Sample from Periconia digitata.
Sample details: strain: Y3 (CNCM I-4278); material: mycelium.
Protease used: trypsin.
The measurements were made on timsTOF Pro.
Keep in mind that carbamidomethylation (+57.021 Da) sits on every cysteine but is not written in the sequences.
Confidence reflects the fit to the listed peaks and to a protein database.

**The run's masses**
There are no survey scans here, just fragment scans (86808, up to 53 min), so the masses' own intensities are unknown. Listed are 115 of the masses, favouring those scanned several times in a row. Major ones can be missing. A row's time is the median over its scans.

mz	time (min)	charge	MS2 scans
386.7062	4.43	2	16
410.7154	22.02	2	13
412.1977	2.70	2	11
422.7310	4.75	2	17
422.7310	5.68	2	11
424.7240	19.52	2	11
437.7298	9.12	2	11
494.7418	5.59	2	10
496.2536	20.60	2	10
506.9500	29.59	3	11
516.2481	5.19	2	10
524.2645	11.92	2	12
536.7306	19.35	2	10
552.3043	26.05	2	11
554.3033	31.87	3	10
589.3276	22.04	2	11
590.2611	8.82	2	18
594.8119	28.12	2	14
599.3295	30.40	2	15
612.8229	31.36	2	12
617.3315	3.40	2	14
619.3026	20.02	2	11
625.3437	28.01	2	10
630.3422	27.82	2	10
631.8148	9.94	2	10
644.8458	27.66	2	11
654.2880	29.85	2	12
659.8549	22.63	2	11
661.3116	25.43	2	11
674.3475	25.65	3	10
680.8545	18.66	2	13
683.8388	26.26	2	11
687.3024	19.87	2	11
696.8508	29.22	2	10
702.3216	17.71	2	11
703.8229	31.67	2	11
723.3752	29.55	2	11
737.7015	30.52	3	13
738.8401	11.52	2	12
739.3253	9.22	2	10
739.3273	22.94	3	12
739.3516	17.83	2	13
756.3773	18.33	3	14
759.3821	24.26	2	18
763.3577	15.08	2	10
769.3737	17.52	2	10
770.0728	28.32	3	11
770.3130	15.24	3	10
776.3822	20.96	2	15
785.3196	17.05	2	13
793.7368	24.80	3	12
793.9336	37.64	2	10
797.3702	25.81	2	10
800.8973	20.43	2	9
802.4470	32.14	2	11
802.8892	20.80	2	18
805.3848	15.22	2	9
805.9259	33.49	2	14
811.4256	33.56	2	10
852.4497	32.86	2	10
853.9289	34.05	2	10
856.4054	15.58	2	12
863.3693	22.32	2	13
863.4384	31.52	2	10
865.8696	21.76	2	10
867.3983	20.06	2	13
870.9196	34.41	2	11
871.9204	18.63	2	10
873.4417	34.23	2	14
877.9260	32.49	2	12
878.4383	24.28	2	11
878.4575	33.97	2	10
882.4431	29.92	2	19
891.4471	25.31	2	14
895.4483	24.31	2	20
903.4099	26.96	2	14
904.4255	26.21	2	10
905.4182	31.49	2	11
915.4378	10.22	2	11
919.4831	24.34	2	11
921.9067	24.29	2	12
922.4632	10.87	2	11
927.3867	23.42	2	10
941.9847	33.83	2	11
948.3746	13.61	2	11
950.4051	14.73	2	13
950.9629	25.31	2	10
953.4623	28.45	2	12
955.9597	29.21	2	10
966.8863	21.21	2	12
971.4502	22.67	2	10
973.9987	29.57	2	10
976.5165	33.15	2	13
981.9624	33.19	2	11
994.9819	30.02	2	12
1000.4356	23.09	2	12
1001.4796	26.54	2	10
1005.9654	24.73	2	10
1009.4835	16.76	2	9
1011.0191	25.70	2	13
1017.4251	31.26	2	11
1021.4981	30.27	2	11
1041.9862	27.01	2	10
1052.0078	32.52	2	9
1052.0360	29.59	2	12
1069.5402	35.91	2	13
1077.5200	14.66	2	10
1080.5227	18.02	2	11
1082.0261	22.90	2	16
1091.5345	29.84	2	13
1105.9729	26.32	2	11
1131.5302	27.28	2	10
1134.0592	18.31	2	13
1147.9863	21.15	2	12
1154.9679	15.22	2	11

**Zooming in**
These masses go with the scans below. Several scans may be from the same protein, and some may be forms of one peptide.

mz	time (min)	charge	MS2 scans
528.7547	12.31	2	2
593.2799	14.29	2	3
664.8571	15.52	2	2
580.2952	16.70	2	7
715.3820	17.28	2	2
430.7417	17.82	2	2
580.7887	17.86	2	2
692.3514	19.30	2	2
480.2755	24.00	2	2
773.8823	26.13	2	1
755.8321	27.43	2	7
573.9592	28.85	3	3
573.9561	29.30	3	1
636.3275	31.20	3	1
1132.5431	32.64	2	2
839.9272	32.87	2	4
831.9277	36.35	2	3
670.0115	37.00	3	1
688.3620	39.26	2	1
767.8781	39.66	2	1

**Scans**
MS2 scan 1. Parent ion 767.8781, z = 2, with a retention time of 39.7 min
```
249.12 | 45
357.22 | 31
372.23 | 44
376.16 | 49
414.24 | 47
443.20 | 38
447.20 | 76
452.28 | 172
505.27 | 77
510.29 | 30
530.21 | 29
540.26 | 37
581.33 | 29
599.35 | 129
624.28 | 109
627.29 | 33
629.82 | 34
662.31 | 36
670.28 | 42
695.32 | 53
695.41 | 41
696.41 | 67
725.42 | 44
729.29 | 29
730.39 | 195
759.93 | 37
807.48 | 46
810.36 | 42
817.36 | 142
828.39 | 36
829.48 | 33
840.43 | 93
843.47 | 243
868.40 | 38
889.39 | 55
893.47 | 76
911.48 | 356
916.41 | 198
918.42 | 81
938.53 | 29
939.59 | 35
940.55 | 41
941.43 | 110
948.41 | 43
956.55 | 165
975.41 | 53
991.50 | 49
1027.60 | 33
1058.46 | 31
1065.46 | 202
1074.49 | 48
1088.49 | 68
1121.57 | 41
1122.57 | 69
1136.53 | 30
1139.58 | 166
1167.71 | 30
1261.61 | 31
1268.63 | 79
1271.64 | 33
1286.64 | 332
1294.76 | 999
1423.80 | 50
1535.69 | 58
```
Fragment annotation: y5 (624.28), y6 (695.32), y7 (810.36), y10 (1065.46), y11 (1136.53), b8 (725.42), b9 (840.43), b10 (911.48), b12 (1139.58), b13 (1286.64), b5-H2O (452.28), b10-H2O (893.47), b12-H2O (1121.57), b13-H2O (1268.63), int APMF (447.20)
ID: VVISAPSADAPMFVM
Est. probability: 99%
Alternatives: none

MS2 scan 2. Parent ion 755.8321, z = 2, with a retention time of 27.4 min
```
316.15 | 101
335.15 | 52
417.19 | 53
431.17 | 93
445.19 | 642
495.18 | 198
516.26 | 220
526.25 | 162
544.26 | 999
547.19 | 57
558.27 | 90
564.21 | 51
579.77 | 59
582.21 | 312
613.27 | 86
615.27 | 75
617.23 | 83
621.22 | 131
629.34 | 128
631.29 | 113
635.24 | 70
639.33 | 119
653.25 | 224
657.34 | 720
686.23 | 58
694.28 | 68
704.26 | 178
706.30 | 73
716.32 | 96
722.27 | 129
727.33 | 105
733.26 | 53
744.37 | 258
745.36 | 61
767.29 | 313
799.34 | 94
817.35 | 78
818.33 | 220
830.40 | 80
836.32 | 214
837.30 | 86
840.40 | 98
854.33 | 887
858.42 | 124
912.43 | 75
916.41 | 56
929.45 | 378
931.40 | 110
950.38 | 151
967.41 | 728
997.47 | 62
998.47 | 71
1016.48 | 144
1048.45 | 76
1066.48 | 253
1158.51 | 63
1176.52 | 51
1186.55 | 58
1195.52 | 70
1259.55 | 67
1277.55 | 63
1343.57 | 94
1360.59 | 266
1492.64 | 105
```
Fragment annotation: y3 (335.15), y4 (495.18), y5 (582.21), y6 (653.25), y7 (767.29), y8 (854.33), y9 (967.41), y10 (1066.48), y11 (1195.52), b3 (316.15), b4 (445.19), b5 (544.26), b6 (657.34), b7 (744.37), b8 (858.42), b9 (929.45), b10 (1016.48), b11 (1176.52), b12 (1277.55), y5-H2O (564.21), y6-H2O (635.24), y8-H2O (836.32), y8-NH3 (837.30), y9-NH3 (950.38), y10-H2O (1048.45), b5-H2O (526.25), b6-H2O (639.33), b8-H2O (840.40), b9-NH3 (912.43), b10-H2O (998.47), b11-H2O (1158.51), b12-H2O (1259.55), b13-H2O (1360.59), a4 (417.19), a5 (516.26), a6 (629.34)
ID: SDIEVLSNASCTTN
Est. probability: 99%
Alternatives: none

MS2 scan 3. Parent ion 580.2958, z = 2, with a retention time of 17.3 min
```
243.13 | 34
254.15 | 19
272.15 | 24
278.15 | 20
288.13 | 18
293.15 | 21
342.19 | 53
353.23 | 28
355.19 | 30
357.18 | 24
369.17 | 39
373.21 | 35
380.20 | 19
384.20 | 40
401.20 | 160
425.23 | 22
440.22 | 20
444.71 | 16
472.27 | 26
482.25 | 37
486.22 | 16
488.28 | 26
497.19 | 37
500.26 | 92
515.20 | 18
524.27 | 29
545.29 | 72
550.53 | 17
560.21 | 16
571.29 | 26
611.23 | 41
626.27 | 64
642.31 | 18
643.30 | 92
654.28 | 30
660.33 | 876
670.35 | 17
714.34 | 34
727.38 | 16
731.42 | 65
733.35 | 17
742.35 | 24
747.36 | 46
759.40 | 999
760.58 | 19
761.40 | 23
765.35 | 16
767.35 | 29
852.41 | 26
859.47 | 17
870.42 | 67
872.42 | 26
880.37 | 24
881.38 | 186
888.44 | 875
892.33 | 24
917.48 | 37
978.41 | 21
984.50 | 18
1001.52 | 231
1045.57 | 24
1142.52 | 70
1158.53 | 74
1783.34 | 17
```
Fragment annotation: y4 (488.28), y5 (545.29), y6 (660.33), y7 (759.40), y7^2 (380.20), y8 (888.44), y9 (1001.52), b4 (401.20), b5 (500.26), y6-H2O (642.31), y6-NH3 (643.30), y8-H2O (870.42), y9-NH3 (984.50), b3-H2O (254.15), a4 (373.21), a5 (472.27), precursor-H2O^2 (571.29), int IE (243.13)
ID: GTIEVDGNNLK
Est. probability: 99%
Alternatives: none

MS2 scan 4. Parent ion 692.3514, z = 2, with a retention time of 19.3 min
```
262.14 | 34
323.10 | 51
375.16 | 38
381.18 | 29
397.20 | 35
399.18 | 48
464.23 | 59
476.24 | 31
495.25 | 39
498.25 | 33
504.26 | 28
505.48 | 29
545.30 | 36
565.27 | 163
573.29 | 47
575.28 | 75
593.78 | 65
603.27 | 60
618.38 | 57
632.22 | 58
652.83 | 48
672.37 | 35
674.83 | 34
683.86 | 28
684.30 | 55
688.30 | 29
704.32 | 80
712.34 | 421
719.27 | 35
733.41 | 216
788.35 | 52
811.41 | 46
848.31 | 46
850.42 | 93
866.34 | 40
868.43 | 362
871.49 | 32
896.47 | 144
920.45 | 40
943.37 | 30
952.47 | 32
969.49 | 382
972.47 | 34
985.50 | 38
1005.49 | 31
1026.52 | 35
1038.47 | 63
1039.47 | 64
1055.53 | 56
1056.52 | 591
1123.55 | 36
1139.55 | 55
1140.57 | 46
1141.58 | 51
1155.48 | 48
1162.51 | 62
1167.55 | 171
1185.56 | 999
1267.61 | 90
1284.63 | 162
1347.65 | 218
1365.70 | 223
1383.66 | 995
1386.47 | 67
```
Fragment annotation: y2 (262.14), y4 (464.23), y5 (565.27), y6 (712.34), y7 (811.41), y8 (868.43), y9 (969.49), y10 (1056.52), y11 (1185.56), y12 (1284.63), b6 (573.29), b9 (920.45), y8-H2O (850.42), y9-NH3 (952.47), y9-H2O^2 (476.24), y10-NH3 (1039.47), y11-H2O (1167.55), y12-NH3 (1267.61), b4-H2O (397.20), b5-H2O (498.25)
ID: VVESTGVFTTTDK
Est. probability: 99%
Alternatives: none

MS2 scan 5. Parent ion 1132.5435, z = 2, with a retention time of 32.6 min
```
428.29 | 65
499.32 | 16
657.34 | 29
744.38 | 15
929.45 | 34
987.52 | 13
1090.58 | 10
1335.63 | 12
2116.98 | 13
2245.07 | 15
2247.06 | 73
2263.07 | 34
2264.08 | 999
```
Compared with scan 2, the neutral mass is about 753.42 Da heavier. The peaks in common include that scan's b6, b7 and b9. Moved by the same mass: that scan's y5 to 1335.63 (y12 here).
Fragment annotation: y4 (428.29), y5 (499.32), y9 (987.52), y12 (1335.63), b6 (657.34), b7 (744.38), b9 (929.45), precursor (2264.08)
ID: SDIEVLSNASCTTNCLAPLAK
Est. probability: 90%
Alternatives: none

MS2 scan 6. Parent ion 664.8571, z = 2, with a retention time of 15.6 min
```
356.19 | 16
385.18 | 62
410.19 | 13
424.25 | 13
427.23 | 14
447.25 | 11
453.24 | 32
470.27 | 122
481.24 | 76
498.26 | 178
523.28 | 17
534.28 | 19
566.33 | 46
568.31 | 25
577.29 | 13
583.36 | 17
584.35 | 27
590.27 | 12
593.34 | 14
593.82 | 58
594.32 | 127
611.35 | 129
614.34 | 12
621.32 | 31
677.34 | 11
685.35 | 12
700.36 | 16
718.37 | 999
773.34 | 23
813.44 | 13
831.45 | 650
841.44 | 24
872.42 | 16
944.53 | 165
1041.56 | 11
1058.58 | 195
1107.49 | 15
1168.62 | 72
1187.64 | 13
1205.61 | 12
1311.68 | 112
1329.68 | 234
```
Fragment annotation: y5 (447.25), y6 (534.28), y7 (621.32), y8 (718.37), y9 (831.45), y10 (944.53), y11 (1058.58), y12^2 (593.82), b4 (385.18), b5 (498.26), b6 (611.35), y8-H2O (700.36), y9-H2O (813.44), y11-NH3 (1041.56), y12-H2O (1168.62), b5-NH3 (481.24), b6-H2O (593.34), b6-NH3 (594.32), a5 (470.27), int QNI (356.19), int AQNI (427.23)
ID: AAQNIIPSSTGAAK
Est. probability: 99%
Alternatives: none

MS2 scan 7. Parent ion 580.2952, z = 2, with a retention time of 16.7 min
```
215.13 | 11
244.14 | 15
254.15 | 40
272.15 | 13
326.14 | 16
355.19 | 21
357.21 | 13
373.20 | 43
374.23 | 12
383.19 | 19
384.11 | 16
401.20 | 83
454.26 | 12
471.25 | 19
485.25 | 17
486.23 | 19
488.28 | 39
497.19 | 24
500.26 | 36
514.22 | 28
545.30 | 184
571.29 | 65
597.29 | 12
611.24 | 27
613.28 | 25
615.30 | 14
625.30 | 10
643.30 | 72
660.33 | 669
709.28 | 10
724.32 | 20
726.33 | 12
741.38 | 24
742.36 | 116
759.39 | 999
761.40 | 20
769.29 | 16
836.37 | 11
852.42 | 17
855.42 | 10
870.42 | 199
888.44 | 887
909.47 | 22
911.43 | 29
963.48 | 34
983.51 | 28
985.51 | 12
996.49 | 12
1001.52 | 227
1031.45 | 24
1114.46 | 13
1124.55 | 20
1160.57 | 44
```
The same precursor as scan 3. Shared peaks include that scan's b4, y4, y5, y6, y7, y8 and y9.
Fragment annotation: y3 (374.23), y4 (488.28), y5 (545.30), y6 (660.33), y7 (759.39), y8 (888.44), y9 (1001.52), b3 (272.15), b4 (401.20), b6 (615.30), y3-NH3 (357.21), y4-NH3 (471.25), y6-NH3 (643.30), y7-H2O (741.38), y7-NH3 (742.36), y8-H2O (870.42), y9-H2O (983.51), b3-H2O (254.15), b4-H2O (383.19), b6-H2O (597.29), precursor-H2O^2 (571.29)
ID: GTIEVDGNNLK
Est. probability: 99%
Alternatives: none

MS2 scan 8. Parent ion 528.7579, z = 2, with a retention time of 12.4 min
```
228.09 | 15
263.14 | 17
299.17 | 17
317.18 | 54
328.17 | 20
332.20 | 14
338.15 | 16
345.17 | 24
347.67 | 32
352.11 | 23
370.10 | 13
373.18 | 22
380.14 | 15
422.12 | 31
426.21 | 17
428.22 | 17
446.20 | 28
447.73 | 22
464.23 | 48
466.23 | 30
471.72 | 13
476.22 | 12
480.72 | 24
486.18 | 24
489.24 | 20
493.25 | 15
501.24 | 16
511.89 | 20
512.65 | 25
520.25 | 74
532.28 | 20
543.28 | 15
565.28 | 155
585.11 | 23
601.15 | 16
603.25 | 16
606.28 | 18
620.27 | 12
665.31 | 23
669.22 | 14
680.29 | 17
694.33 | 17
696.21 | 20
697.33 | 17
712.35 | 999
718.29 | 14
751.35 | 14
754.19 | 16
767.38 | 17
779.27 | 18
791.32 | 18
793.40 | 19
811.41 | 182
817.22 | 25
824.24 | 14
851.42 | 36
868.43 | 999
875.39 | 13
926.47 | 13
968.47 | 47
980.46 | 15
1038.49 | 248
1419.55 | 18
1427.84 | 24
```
Compared with scan 4, the neutral mass is about 327.19 Da lighter. The peaks in common include scan 4's y4, y5, y6, y7 and y8.
Fragment annotation: y4 (464.23), y5 (565.28), y6 (712.35), y7 (811.41), y8 (868.43), b4 (345.17), b7 (694.33), y6-H2O^2 (347.67), y7-H2O (793.40), y8-NH3^2 (426.21), b3-H2O (228.09), a4 (317.18), precursor-NH3^2 (520.25)
ID: STGVFTTTDK
Est. probability: 99%
Alternatives: none

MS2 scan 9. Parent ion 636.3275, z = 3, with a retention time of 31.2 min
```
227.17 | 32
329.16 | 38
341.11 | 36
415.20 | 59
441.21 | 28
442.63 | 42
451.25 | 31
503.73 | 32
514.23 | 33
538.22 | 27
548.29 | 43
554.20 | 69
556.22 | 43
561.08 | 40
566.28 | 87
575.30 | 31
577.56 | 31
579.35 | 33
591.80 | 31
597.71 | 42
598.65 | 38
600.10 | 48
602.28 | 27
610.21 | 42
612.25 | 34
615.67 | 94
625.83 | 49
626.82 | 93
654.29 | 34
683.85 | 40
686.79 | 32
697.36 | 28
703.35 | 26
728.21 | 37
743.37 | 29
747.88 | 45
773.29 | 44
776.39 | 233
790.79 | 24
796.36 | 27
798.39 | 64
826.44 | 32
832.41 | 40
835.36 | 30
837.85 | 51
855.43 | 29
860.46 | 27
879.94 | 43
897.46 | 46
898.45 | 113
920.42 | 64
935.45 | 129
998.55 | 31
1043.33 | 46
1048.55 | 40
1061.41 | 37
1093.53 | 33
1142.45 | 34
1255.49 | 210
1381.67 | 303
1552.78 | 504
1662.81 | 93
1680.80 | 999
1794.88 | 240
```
Fragment annotation: y5 (548.29), y7 (798.39), y8 (935.45), y9 (1048.55), y10^2 (575.30), y11^2 (625.83), y12 (1381.67), y13^2 (747.88), y14^2 (776.39), y15 (1680.80), y16^2 (897.46), y10-H2O^2 (566.28), y15-H2O (1662.81), y15-NH3^2 (832.41)
ID: IIEGLMTTIHSYTATQK
Est. probability: 99%
Alternatives: none

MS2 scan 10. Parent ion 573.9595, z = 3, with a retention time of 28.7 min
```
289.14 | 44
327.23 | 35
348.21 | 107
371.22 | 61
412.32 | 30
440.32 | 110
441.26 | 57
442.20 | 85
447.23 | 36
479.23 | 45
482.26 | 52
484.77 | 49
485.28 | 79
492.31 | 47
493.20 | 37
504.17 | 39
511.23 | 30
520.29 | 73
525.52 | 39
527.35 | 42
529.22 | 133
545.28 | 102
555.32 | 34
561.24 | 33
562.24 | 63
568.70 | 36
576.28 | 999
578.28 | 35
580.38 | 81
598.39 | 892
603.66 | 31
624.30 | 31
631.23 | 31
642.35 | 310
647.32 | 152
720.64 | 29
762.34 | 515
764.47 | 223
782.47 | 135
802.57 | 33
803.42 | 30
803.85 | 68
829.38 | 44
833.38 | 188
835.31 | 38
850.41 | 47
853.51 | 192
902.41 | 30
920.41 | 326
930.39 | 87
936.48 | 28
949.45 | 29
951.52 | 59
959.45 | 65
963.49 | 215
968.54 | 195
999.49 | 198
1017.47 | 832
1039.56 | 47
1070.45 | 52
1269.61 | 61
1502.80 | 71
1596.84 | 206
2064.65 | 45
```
Fragment annotation: b3 (327.23), b4 (440.32), b5 (527.35), b6 (598.39), b8 (782.47), b9 (853.51), b10 (968.54), b10^2 (484.77), b11 (1039.56), b11^2 (520.29), b6-H2O (580.38), b8-H2O (764.47), a4 (412.32), int VISA (371.22)
ID: KVVISAPSADAPMFVMG
Est. probability: 90%
Alternatives: none

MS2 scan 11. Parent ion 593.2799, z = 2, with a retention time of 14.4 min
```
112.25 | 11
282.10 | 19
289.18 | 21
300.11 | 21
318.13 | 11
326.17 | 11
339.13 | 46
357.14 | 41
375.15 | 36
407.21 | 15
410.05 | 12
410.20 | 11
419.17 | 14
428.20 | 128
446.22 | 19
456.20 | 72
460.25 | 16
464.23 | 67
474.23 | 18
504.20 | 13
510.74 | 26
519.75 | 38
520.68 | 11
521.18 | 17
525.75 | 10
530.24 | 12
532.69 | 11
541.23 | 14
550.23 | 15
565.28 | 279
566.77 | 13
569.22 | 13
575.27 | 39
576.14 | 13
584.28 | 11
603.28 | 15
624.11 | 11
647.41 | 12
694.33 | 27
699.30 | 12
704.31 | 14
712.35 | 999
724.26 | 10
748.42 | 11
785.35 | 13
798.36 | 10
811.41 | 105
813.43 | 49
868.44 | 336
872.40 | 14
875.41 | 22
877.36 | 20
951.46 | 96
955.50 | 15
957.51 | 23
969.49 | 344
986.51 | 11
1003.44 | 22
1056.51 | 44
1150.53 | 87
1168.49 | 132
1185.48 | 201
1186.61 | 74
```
Compared with scan 8, this peptide measures about 129.04 Da heavier. The peaks in common include that scan's y4, y5, y6, y7 and y8.
Fragment annotation: y4 (464.23), y5 (565.28), y6 (712.35), y7 (811.41), y8 (868.44), y9 (969.49), y10 (1056.51), b3 (318.13), b4 (375.15), y4-H2O (446.22), y6-H2O (694.33), y9-H2O (951.46), y10-H2O^2 (519.75), b3-H2O (300.11), b4-H2O (357.14), b5-H2O (456.20), b6-H2O (603.28), precursor-H2O^2 (584.28), int TTTD (419.17)
ID: ESTGVFTTTDK
Est. probability: 99%
Alternatives: none

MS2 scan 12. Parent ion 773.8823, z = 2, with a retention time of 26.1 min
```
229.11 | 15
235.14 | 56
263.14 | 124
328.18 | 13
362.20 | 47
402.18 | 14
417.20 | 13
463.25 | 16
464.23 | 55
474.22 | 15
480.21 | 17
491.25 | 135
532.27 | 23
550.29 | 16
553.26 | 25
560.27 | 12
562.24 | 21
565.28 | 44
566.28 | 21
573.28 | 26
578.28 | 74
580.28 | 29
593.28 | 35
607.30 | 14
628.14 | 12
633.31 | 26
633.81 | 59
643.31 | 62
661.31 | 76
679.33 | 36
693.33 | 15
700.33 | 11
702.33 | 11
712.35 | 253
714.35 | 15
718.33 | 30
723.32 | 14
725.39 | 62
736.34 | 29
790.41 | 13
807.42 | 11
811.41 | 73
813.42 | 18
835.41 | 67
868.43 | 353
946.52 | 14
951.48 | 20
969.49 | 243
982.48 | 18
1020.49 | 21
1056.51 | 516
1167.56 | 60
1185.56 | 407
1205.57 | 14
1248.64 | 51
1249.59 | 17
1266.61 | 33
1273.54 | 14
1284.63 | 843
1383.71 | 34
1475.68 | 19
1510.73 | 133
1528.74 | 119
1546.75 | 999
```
Against scan 4, this peptide measures about 163.06 Da heavier. The peaks in common include scan 4's y5, y6, y7, y8, y9, y10, y11 and y12. Shifted by that mass: that scan's b6 to 736.34 (b7 here).
Fragment annotation: y4 (464.23), y5 (565.28), y6 (712.35), y7 (811.41), y8 (868.43), y9 (969.49), y10 (1056.51), y11 (1185.56), y11^2 (593.28), y12 (1284.63), y13 (1383.71), b2 (263.14), b3 (362.20), b4 (491.25), b5 (578.28), b6 (679.33), b7 (736.34), b8 (835.41), b9 (982.48), y9-H2O (951.48), y11-H2O (1167.56), y12-H2O (1266.61), y12-H2O^2 (633.81), b5-H2O (560.27), b6-H2O (661.31), b7-H2O (718.33), a2 (235.14), a4 (463.25), a5 (550.29), a8 (807.42), precursor (1546.75), int VVE (328.18), int VEST (417.20)
ID: YVVESTGVFTTTDK
Est. probability: 99%
Alternatives: none

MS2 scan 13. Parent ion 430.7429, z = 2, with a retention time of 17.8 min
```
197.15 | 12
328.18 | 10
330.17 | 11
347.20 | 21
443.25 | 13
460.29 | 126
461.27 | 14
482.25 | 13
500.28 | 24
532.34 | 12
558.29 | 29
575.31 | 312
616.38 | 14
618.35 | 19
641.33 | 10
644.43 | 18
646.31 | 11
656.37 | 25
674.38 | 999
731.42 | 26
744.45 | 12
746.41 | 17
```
Fragment annotation: y3 (347.20), y4 (460.29), y5 (575.31), y6 (674.38), y3-NH3 (330.17), y5-NH3 (558.29), y6-H2O (656.37)
ID: SVVDLTAR
Est. probability: 99%
Alternatives: none

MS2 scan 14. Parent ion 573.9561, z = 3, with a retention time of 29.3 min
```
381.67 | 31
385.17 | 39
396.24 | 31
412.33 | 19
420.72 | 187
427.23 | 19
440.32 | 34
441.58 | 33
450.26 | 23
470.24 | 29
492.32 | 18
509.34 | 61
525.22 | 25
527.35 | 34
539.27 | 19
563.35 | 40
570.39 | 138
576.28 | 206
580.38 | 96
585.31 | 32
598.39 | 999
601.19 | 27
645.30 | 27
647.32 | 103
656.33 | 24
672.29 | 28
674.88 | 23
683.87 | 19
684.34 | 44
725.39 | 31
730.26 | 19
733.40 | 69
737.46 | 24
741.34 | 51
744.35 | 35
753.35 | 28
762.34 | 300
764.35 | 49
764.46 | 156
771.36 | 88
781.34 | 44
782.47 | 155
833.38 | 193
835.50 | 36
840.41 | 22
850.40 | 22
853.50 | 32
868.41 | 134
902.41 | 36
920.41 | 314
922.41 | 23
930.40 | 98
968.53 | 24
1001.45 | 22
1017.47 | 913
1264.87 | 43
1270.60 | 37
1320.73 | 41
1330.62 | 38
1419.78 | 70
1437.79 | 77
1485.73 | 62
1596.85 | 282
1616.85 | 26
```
The same precursor as scan 10. Recurring here: that scan's b4, b5, b6, b8, b9 and b10.
Fragment annotation: b4 (440.32), b5 (527.35), b6 (598.39), b8 (782.47), b9 (853.50), b10 (968.53), b5-H2O (509.34), b6-H2O (580.38), b8-H2O (764.46), b9-H2O (835.50), a4 (412.33), a6 (570.39)
ID: KVVISAPSADAPMFVMG
Est. probability: 90%
Alternatives: none

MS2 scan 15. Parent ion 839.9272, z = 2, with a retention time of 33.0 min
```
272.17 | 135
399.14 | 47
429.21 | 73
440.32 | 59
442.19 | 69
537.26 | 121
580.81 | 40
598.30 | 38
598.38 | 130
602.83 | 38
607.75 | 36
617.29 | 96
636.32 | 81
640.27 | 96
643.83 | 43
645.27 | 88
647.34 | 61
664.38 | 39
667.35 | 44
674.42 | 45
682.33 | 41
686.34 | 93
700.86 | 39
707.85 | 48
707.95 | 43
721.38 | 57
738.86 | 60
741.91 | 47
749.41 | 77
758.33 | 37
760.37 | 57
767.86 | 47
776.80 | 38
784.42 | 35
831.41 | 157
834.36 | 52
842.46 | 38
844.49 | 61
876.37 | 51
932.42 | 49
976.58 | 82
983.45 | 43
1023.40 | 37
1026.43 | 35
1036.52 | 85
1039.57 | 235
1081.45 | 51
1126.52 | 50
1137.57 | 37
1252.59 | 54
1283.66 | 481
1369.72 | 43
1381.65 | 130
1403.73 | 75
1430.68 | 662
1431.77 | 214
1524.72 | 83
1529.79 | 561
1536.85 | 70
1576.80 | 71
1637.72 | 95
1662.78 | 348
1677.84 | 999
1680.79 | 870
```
Fragment annotation: y5 (640.27), y10 (1081.45), b4 (440.32), b6 (598.38), b11 (1039.57), b13 (1283.66), b15 (1529.79), precursor-NH3^2 (831.41)
ID: KVVISAPSADAPM[Oxidation]FVM
Est. probability: 50%
Alternatives: something else (50%)

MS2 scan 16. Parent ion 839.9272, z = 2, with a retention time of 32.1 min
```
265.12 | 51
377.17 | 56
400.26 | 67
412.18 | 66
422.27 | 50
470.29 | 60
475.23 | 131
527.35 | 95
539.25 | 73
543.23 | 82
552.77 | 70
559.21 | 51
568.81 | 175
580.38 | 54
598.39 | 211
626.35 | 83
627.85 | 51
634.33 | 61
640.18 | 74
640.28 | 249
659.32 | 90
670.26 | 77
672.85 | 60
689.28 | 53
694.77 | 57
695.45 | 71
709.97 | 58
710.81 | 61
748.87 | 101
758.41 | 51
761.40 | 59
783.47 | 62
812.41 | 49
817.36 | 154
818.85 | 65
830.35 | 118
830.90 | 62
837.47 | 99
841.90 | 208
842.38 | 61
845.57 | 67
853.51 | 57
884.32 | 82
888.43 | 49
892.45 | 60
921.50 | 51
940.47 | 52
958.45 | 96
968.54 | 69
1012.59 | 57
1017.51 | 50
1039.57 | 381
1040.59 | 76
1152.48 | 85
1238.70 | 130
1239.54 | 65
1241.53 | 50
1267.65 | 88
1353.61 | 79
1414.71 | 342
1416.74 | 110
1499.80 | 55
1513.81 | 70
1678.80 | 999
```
Relative to scan 14, this peptide measures about 41.01 Da lighter. The peaks in common include that scan's b5, b6, b9 and b10.
Fragment annotation: y2 (265.12), y4 (543.23), y5 (640.28), y11 (1152.48), y12 (1239.54), b5 (527.35), b6 (598.39), b7 (695.45), b9 (853.51), b10 (968.54), b11 (1039.57), b12^2 (568.81), b13 (1267.65), b13^2 (634.33), b14 (1414.71), b15 (1513.81), b6-H2O (580.38), int PMFV (475.23)
ID: KVVISAPSADAPMFVM[Oxidation]
Est. probability: 99%
Alternatives: none

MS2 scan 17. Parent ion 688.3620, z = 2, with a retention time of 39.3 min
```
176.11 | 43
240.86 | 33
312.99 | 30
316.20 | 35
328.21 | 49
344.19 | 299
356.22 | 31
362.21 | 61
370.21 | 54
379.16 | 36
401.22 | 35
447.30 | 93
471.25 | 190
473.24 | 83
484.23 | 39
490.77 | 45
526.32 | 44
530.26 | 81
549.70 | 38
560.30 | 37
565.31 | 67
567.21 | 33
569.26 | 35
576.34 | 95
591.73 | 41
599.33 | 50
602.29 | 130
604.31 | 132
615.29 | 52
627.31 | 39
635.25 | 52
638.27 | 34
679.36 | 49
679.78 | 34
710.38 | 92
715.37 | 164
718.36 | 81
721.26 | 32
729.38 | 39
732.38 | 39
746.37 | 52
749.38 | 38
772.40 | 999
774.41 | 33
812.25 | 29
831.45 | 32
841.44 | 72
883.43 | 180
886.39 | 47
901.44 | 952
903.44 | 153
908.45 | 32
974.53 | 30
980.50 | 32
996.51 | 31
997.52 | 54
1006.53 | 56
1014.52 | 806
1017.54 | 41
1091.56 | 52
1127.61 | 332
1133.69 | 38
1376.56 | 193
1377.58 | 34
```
Fragment annotation: y3 (370.21), y4 (471.25), y5 (602.29), y6 (715.37), y7 (772.40), y8 (901.44), y9 (1014.52), y10 (1127.61), b3 (362.21), b9 (1006.53), y8-H2O (883.43), y9-H2O (996.51), b3-H2O (344.19), precursor-H2O^2 (679.36), int IIE (356.22)
ID: FTIIEGLMTTIH
Est. probability: 99%
Alternatives: none

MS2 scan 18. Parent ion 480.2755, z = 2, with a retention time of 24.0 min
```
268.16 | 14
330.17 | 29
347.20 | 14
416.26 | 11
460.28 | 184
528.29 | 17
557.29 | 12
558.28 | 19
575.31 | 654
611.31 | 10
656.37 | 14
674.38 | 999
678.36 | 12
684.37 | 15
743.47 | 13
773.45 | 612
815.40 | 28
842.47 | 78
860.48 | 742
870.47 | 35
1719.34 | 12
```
Against scan 13, the neutral mass is about 99.07 Da heavier. The peaks in common include that scan's y3, y4, y5 and y6.
Fragment annotation: y3 (347.20), y4 (460.28), y5 (575.31), y6 (674.38), y7 (773.45), y8 (860.48), y3-NH3 (330.17), y5-H2O (557.29), y5-NH3 (558.28), y6-H2O (656.37), y8-H2O (842.47), b3-H2O (268.16)
ID: VSVVDLTAR
Est. probability: 99%
Alternatives: none

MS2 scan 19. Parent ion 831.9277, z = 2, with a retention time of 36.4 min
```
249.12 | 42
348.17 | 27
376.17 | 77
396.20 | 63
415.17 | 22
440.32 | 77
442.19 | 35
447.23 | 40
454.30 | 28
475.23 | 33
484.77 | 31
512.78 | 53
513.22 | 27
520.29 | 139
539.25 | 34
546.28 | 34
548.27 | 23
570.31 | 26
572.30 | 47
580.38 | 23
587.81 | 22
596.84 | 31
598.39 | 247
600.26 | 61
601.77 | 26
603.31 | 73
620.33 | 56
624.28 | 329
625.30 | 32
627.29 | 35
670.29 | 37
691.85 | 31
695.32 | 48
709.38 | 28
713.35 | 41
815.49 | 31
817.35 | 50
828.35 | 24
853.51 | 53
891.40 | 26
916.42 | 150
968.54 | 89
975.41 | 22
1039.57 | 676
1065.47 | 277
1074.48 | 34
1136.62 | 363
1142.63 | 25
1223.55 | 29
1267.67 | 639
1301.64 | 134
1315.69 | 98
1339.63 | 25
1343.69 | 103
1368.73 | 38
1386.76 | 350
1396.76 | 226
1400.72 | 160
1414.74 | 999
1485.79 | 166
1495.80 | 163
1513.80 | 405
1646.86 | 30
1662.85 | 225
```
Relative to scan 16, the neutral mass is about 16.00 Da lighter. Recurring here: scan 16's b6, b9, b10, b11, b13, b14 and b15. Moved by the same mass: scan 16's y2 to 249.12, y5 to 624.28, y12 to 1223.55.
Fragment annotation: y2 (249.12), y3 (396.20), y5 (624.28), y6 (695.32), y10 (1065.47), y12 (1223.55), b4 (440.32), b6 (598.39), b9 (853.51), b10 (968.54), b10^2 (484.77), b11 (1039.57), b11^2 (520.29), b12 (1136.62), b13 (1267.67), b14 (1414.74), b15 (1513.80), b6-H2O (580.38), b15-H2O (1495.80), precursor (1662.85), int PMF (376.17), int PSADA (442.19), int PMFV (475.23)
ID: KVVISAPSADAPMFVM
Est. probability: 99%
Alternatives: none

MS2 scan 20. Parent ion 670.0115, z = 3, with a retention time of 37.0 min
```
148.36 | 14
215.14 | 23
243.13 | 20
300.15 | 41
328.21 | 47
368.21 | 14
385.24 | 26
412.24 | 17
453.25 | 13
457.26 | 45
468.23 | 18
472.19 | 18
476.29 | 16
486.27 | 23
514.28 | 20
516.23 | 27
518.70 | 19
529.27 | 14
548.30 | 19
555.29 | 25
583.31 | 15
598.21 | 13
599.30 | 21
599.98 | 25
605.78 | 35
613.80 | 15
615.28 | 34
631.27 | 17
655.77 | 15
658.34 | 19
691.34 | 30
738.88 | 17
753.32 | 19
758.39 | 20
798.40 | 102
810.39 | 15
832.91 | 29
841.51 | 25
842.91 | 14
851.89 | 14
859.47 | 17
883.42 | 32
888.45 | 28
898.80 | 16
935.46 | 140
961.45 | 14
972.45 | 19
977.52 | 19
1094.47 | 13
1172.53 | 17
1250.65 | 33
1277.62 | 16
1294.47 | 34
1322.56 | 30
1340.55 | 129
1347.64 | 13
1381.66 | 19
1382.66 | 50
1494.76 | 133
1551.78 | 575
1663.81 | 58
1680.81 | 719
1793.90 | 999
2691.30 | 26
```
Against scan 9, this peptide measures about 101.05 Da heavier. The peaks in common include that scan's y5, y7, y8, y12 and y15.
Fragment annotation: y5 (548.30), y7 (798.40), y8 (935.46), y8^2 (468.23), y11 (1250.65), y12 (1381.66), y12^2 (691.34), y13 (1494.76), y14 (1551.78), y15 (1680.81), y16 (1793.90), b2 (215.14), b3 (328.21), b4 (457.26), b5 (514.28), b8 (859.47), y13-H2O^2 (738.88), y15-NH3 (1663.81), y16-H2O^2 (888.45), int TTIH (453.25)
ID: TIIEGLMTTIHSYTATQK
Est. probability: 99%
Alternatives: none

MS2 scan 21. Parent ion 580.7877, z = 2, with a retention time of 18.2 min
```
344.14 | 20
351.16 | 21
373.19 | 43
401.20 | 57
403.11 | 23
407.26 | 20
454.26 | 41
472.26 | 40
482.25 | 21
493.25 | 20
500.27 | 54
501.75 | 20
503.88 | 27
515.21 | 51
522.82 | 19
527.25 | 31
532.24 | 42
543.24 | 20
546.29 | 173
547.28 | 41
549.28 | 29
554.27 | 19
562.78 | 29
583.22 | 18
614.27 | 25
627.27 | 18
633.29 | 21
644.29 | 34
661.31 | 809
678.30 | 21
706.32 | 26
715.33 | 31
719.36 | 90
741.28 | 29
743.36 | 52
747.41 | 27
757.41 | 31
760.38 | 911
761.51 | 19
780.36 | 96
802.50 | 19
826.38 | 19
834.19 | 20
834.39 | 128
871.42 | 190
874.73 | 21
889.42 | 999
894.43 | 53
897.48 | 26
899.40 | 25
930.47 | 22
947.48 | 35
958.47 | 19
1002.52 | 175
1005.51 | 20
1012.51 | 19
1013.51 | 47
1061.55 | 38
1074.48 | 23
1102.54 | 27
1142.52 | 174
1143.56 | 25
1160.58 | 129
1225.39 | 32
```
Against scan 3, the neutral mass is about 0.98 Da heavier. Shared peaks include that scan's b4 and b5. Moved by the same mass: scan 3's y5 to 546.29, y6 to 661.31, y7 to 760.38, y8 to 889.42, y9 to 1002.52.
Fragment annotation: y5 (546.29), y6 (661.31), y7 (760.38), y8 (889.42), y9 (1002.52), y9^2 (501.75), b4 (401.20), b5 (500.27), y6-NH3 (644.29), y7-NH3 (743.36), y8-H2O (871.42), y9-NH3^2 (493.25), precursor (1160.58)
ID: GTIEVDGN[Deamidated]NLK
Est. probability: 55%
Alternatives: GTIEVDGNN[Deamidated]LK (40%)

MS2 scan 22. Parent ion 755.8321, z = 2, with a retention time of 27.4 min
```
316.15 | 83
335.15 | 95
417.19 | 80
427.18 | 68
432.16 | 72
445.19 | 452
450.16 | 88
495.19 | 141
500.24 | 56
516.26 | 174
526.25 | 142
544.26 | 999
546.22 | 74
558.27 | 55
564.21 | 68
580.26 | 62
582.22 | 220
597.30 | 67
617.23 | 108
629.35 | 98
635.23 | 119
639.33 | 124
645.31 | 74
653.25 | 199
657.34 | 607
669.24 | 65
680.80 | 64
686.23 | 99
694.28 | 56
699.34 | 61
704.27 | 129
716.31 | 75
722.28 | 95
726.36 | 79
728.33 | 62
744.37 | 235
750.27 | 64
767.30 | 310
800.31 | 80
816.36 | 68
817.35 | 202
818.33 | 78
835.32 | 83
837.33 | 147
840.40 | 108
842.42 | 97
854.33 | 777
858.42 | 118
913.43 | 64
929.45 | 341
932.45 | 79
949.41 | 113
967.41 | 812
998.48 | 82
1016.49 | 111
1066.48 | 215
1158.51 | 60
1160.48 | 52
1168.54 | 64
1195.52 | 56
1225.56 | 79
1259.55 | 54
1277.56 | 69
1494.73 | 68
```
Same precursor as scan 2 and at about the same time. Shared peaks include scan 2's y4, y5, y6, y7, y8, y9, y10 and y11.
Fragment annotation: y3 (335.15), y4 (495.19), y5 (582.22), y6 (653.25), y7 (767.30), y8 (854.33), y9 (967.41), y10 (1066.48), y11 (1195.52), b3 (316.15), b4 (445.19), b5 (544.26), b6 (657.34), b7 (744.37), b8 (858.42), b9 (929.45), b10 (1016.49), b12 (1277.56), y5-H2O (564.21), y7-NH3 (750.27), y9-H2O (949.41), b4-H2O (427.18), b5-H2O (526.25), b6-H2O (639.33), b7-H2O (726.36), b8-H2O (840.40), b10-H2O (998.48), b11-H2O (1158.51), b12-H2O (1259.55), a4 (417.19), a6 (629.35), int SCTT (450.16)
ID: SDIEVLSNASCTTN
Est. probability: 99%
Alternatives: none

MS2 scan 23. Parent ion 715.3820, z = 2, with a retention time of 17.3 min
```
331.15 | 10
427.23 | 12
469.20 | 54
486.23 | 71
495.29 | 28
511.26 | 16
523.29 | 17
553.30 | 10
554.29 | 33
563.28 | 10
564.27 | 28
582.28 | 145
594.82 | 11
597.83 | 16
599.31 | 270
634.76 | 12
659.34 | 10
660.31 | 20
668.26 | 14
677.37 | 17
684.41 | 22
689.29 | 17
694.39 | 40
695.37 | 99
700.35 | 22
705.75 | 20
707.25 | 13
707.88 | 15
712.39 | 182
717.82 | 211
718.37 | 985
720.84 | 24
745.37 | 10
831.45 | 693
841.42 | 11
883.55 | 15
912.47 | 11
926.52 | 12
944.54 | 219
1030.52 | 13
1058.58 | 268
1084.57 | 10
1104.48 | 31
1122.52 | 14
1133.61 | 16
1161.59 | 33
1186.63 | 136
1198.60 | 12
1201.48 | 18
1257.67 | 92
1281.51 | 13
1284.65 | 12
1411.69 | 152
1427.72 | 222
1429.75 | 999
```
Compared with scan 6, the neutral mass is about 101.05 Da heavier. The peaks in common include scan 6's y8, y9, y10 and y11. Shifted by that mass: that scan's b4 to 486.23 (b5 here), b5 to 599.31 (b6 here), b6 to 712.39 (b7 here).
Fragment annotation: y8 (718.37), y9 (831.45), y10 (944.54), y11 (1058.58), y12 (1186.63), y13 (1257.67), b5 (486.23), b6 (599.31), b7 (712.39), y8-H2O (700.35), y10-H2O (926.52), b5-NH3 (469.20), b6-NH3 (582.28), b7-H2O (694.39), b7-NH3 (695.37), precursor (1429.75), int AQNI (427.23)
ID: TAAQNIIPSSTGAAK
Est. probability: 99%
Alternatives: none

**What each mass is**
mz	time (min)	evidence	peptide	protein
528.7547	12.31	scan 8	STGVFTTTDK	Glyceraldehyde-3-phosphate dehydrogenase (A0A9W4U990)
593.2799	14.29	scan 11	ESTGVFTTTDK	Glyceraldehyde-3-phosphate dehydrogenase (A0A9W4U990)
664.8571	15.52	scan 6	AAQNIIPSSTGAAK	Glyceraldehyde-3-phosphate dehydrogenase (A0A9W4U990)
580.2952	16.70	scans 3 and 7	GTIEVDGNNLK	Glyceraldehyde-3-phosphate dehydrogenase (A0A9W4U990)
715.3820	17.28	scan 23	TAAQNIIPSSTGAAK	Glyceraldehyde-3-phosphate dehydrogenase (A0A9W4U990)
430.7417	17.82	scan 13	SVVDLTAR	Glyceraldehyde-3-phosphate dehydrogenase (A0A9W4U990)
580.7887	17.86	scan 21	GTIEVDGN[Deamidated]NLK (site uncertain)	Glyceraldehyde-3-phosphate dehydrogenase (A0A9W4U990)
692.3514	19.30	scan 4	VVESTGVFTTTDK	Glyceraldehyde-3-phosphate dehydrogenase (A0A9W4U990)
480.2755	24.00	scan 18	VSVVDLTAR	Glyceraldehyde-3-phosphate dehydrogenase (A0A9W4U990)
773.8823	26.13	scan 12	YVVESTGVFTTTDK	Glyceraldehyde-3-phosphate dehydrogenase (A0A9W4U990)
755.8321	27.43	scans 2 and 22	SDIEVLSNASCTTN	Glyceraldehyde-3-phosphate dehydrogenase (A0A9W4U990)
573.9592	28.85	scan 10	KVVISAPSADAPMFVMG	Glyceraldehyde-3-phosphate dehydrogenase (A0A9W4U990)
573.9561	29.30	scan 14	KVVISAPSADAPMFVMG	Glyceraldehyde-3-phosphate dehydrogenase (A0A9W4U990)
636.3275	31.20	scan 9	IIEGLMTTIHSYTATQK	Glyceraldehyde-3-phosphate dehydrogenase (A0A9W4U990)
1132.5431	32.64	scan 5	SDIEVLSNASCTTNCLAPLAK	Glyceraldehyde-3-phosphate dehydrogenase (A0A9W4U990)
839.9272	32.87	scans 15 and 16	KVVISAPSADAPMFVM[Oxidation]	Glyceraldehyde-3-phosphate dehydrogenase (A0A9W4U990)
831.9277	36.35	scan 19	KVVISAPSADAPMFVM	Glyceraldehyde-3-phosphate dehydrogenase (A0A9W4U990)
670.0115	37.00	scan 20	TIIEGLMTTIHSYTATQK	Glyceraldehyde-3-phosphate dehydrogenase (A0A9W4U990)
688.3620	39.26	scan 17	FTIIEGLMTTIH	Glyceraldehyde-3-phosphate dehydrogenase (A0A9W4U990)
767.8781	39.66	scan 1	VVISAPSADAPMFVM	Glyceraldehyde-3-phosphate dehydrogenase (A0A9W4U990)

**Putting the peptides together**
- Scans 1, 2, 3, 4, 5, 6, 7, 8, 9, 10, 11, 12, 13, 14, 16, 17, 18, 19, 20, 21, 22 and 23: 17 peptides of Glyceraldehyde-3-phosphate dehydrogenase (PDIGIT_LOCUS4176, A0A9W4U990). These scans cover residues 57-67, 93-106, 117-133, 141-161, 167-185, 200-214 and 239-247 of its 337 residues. Scan 15 may belong here too.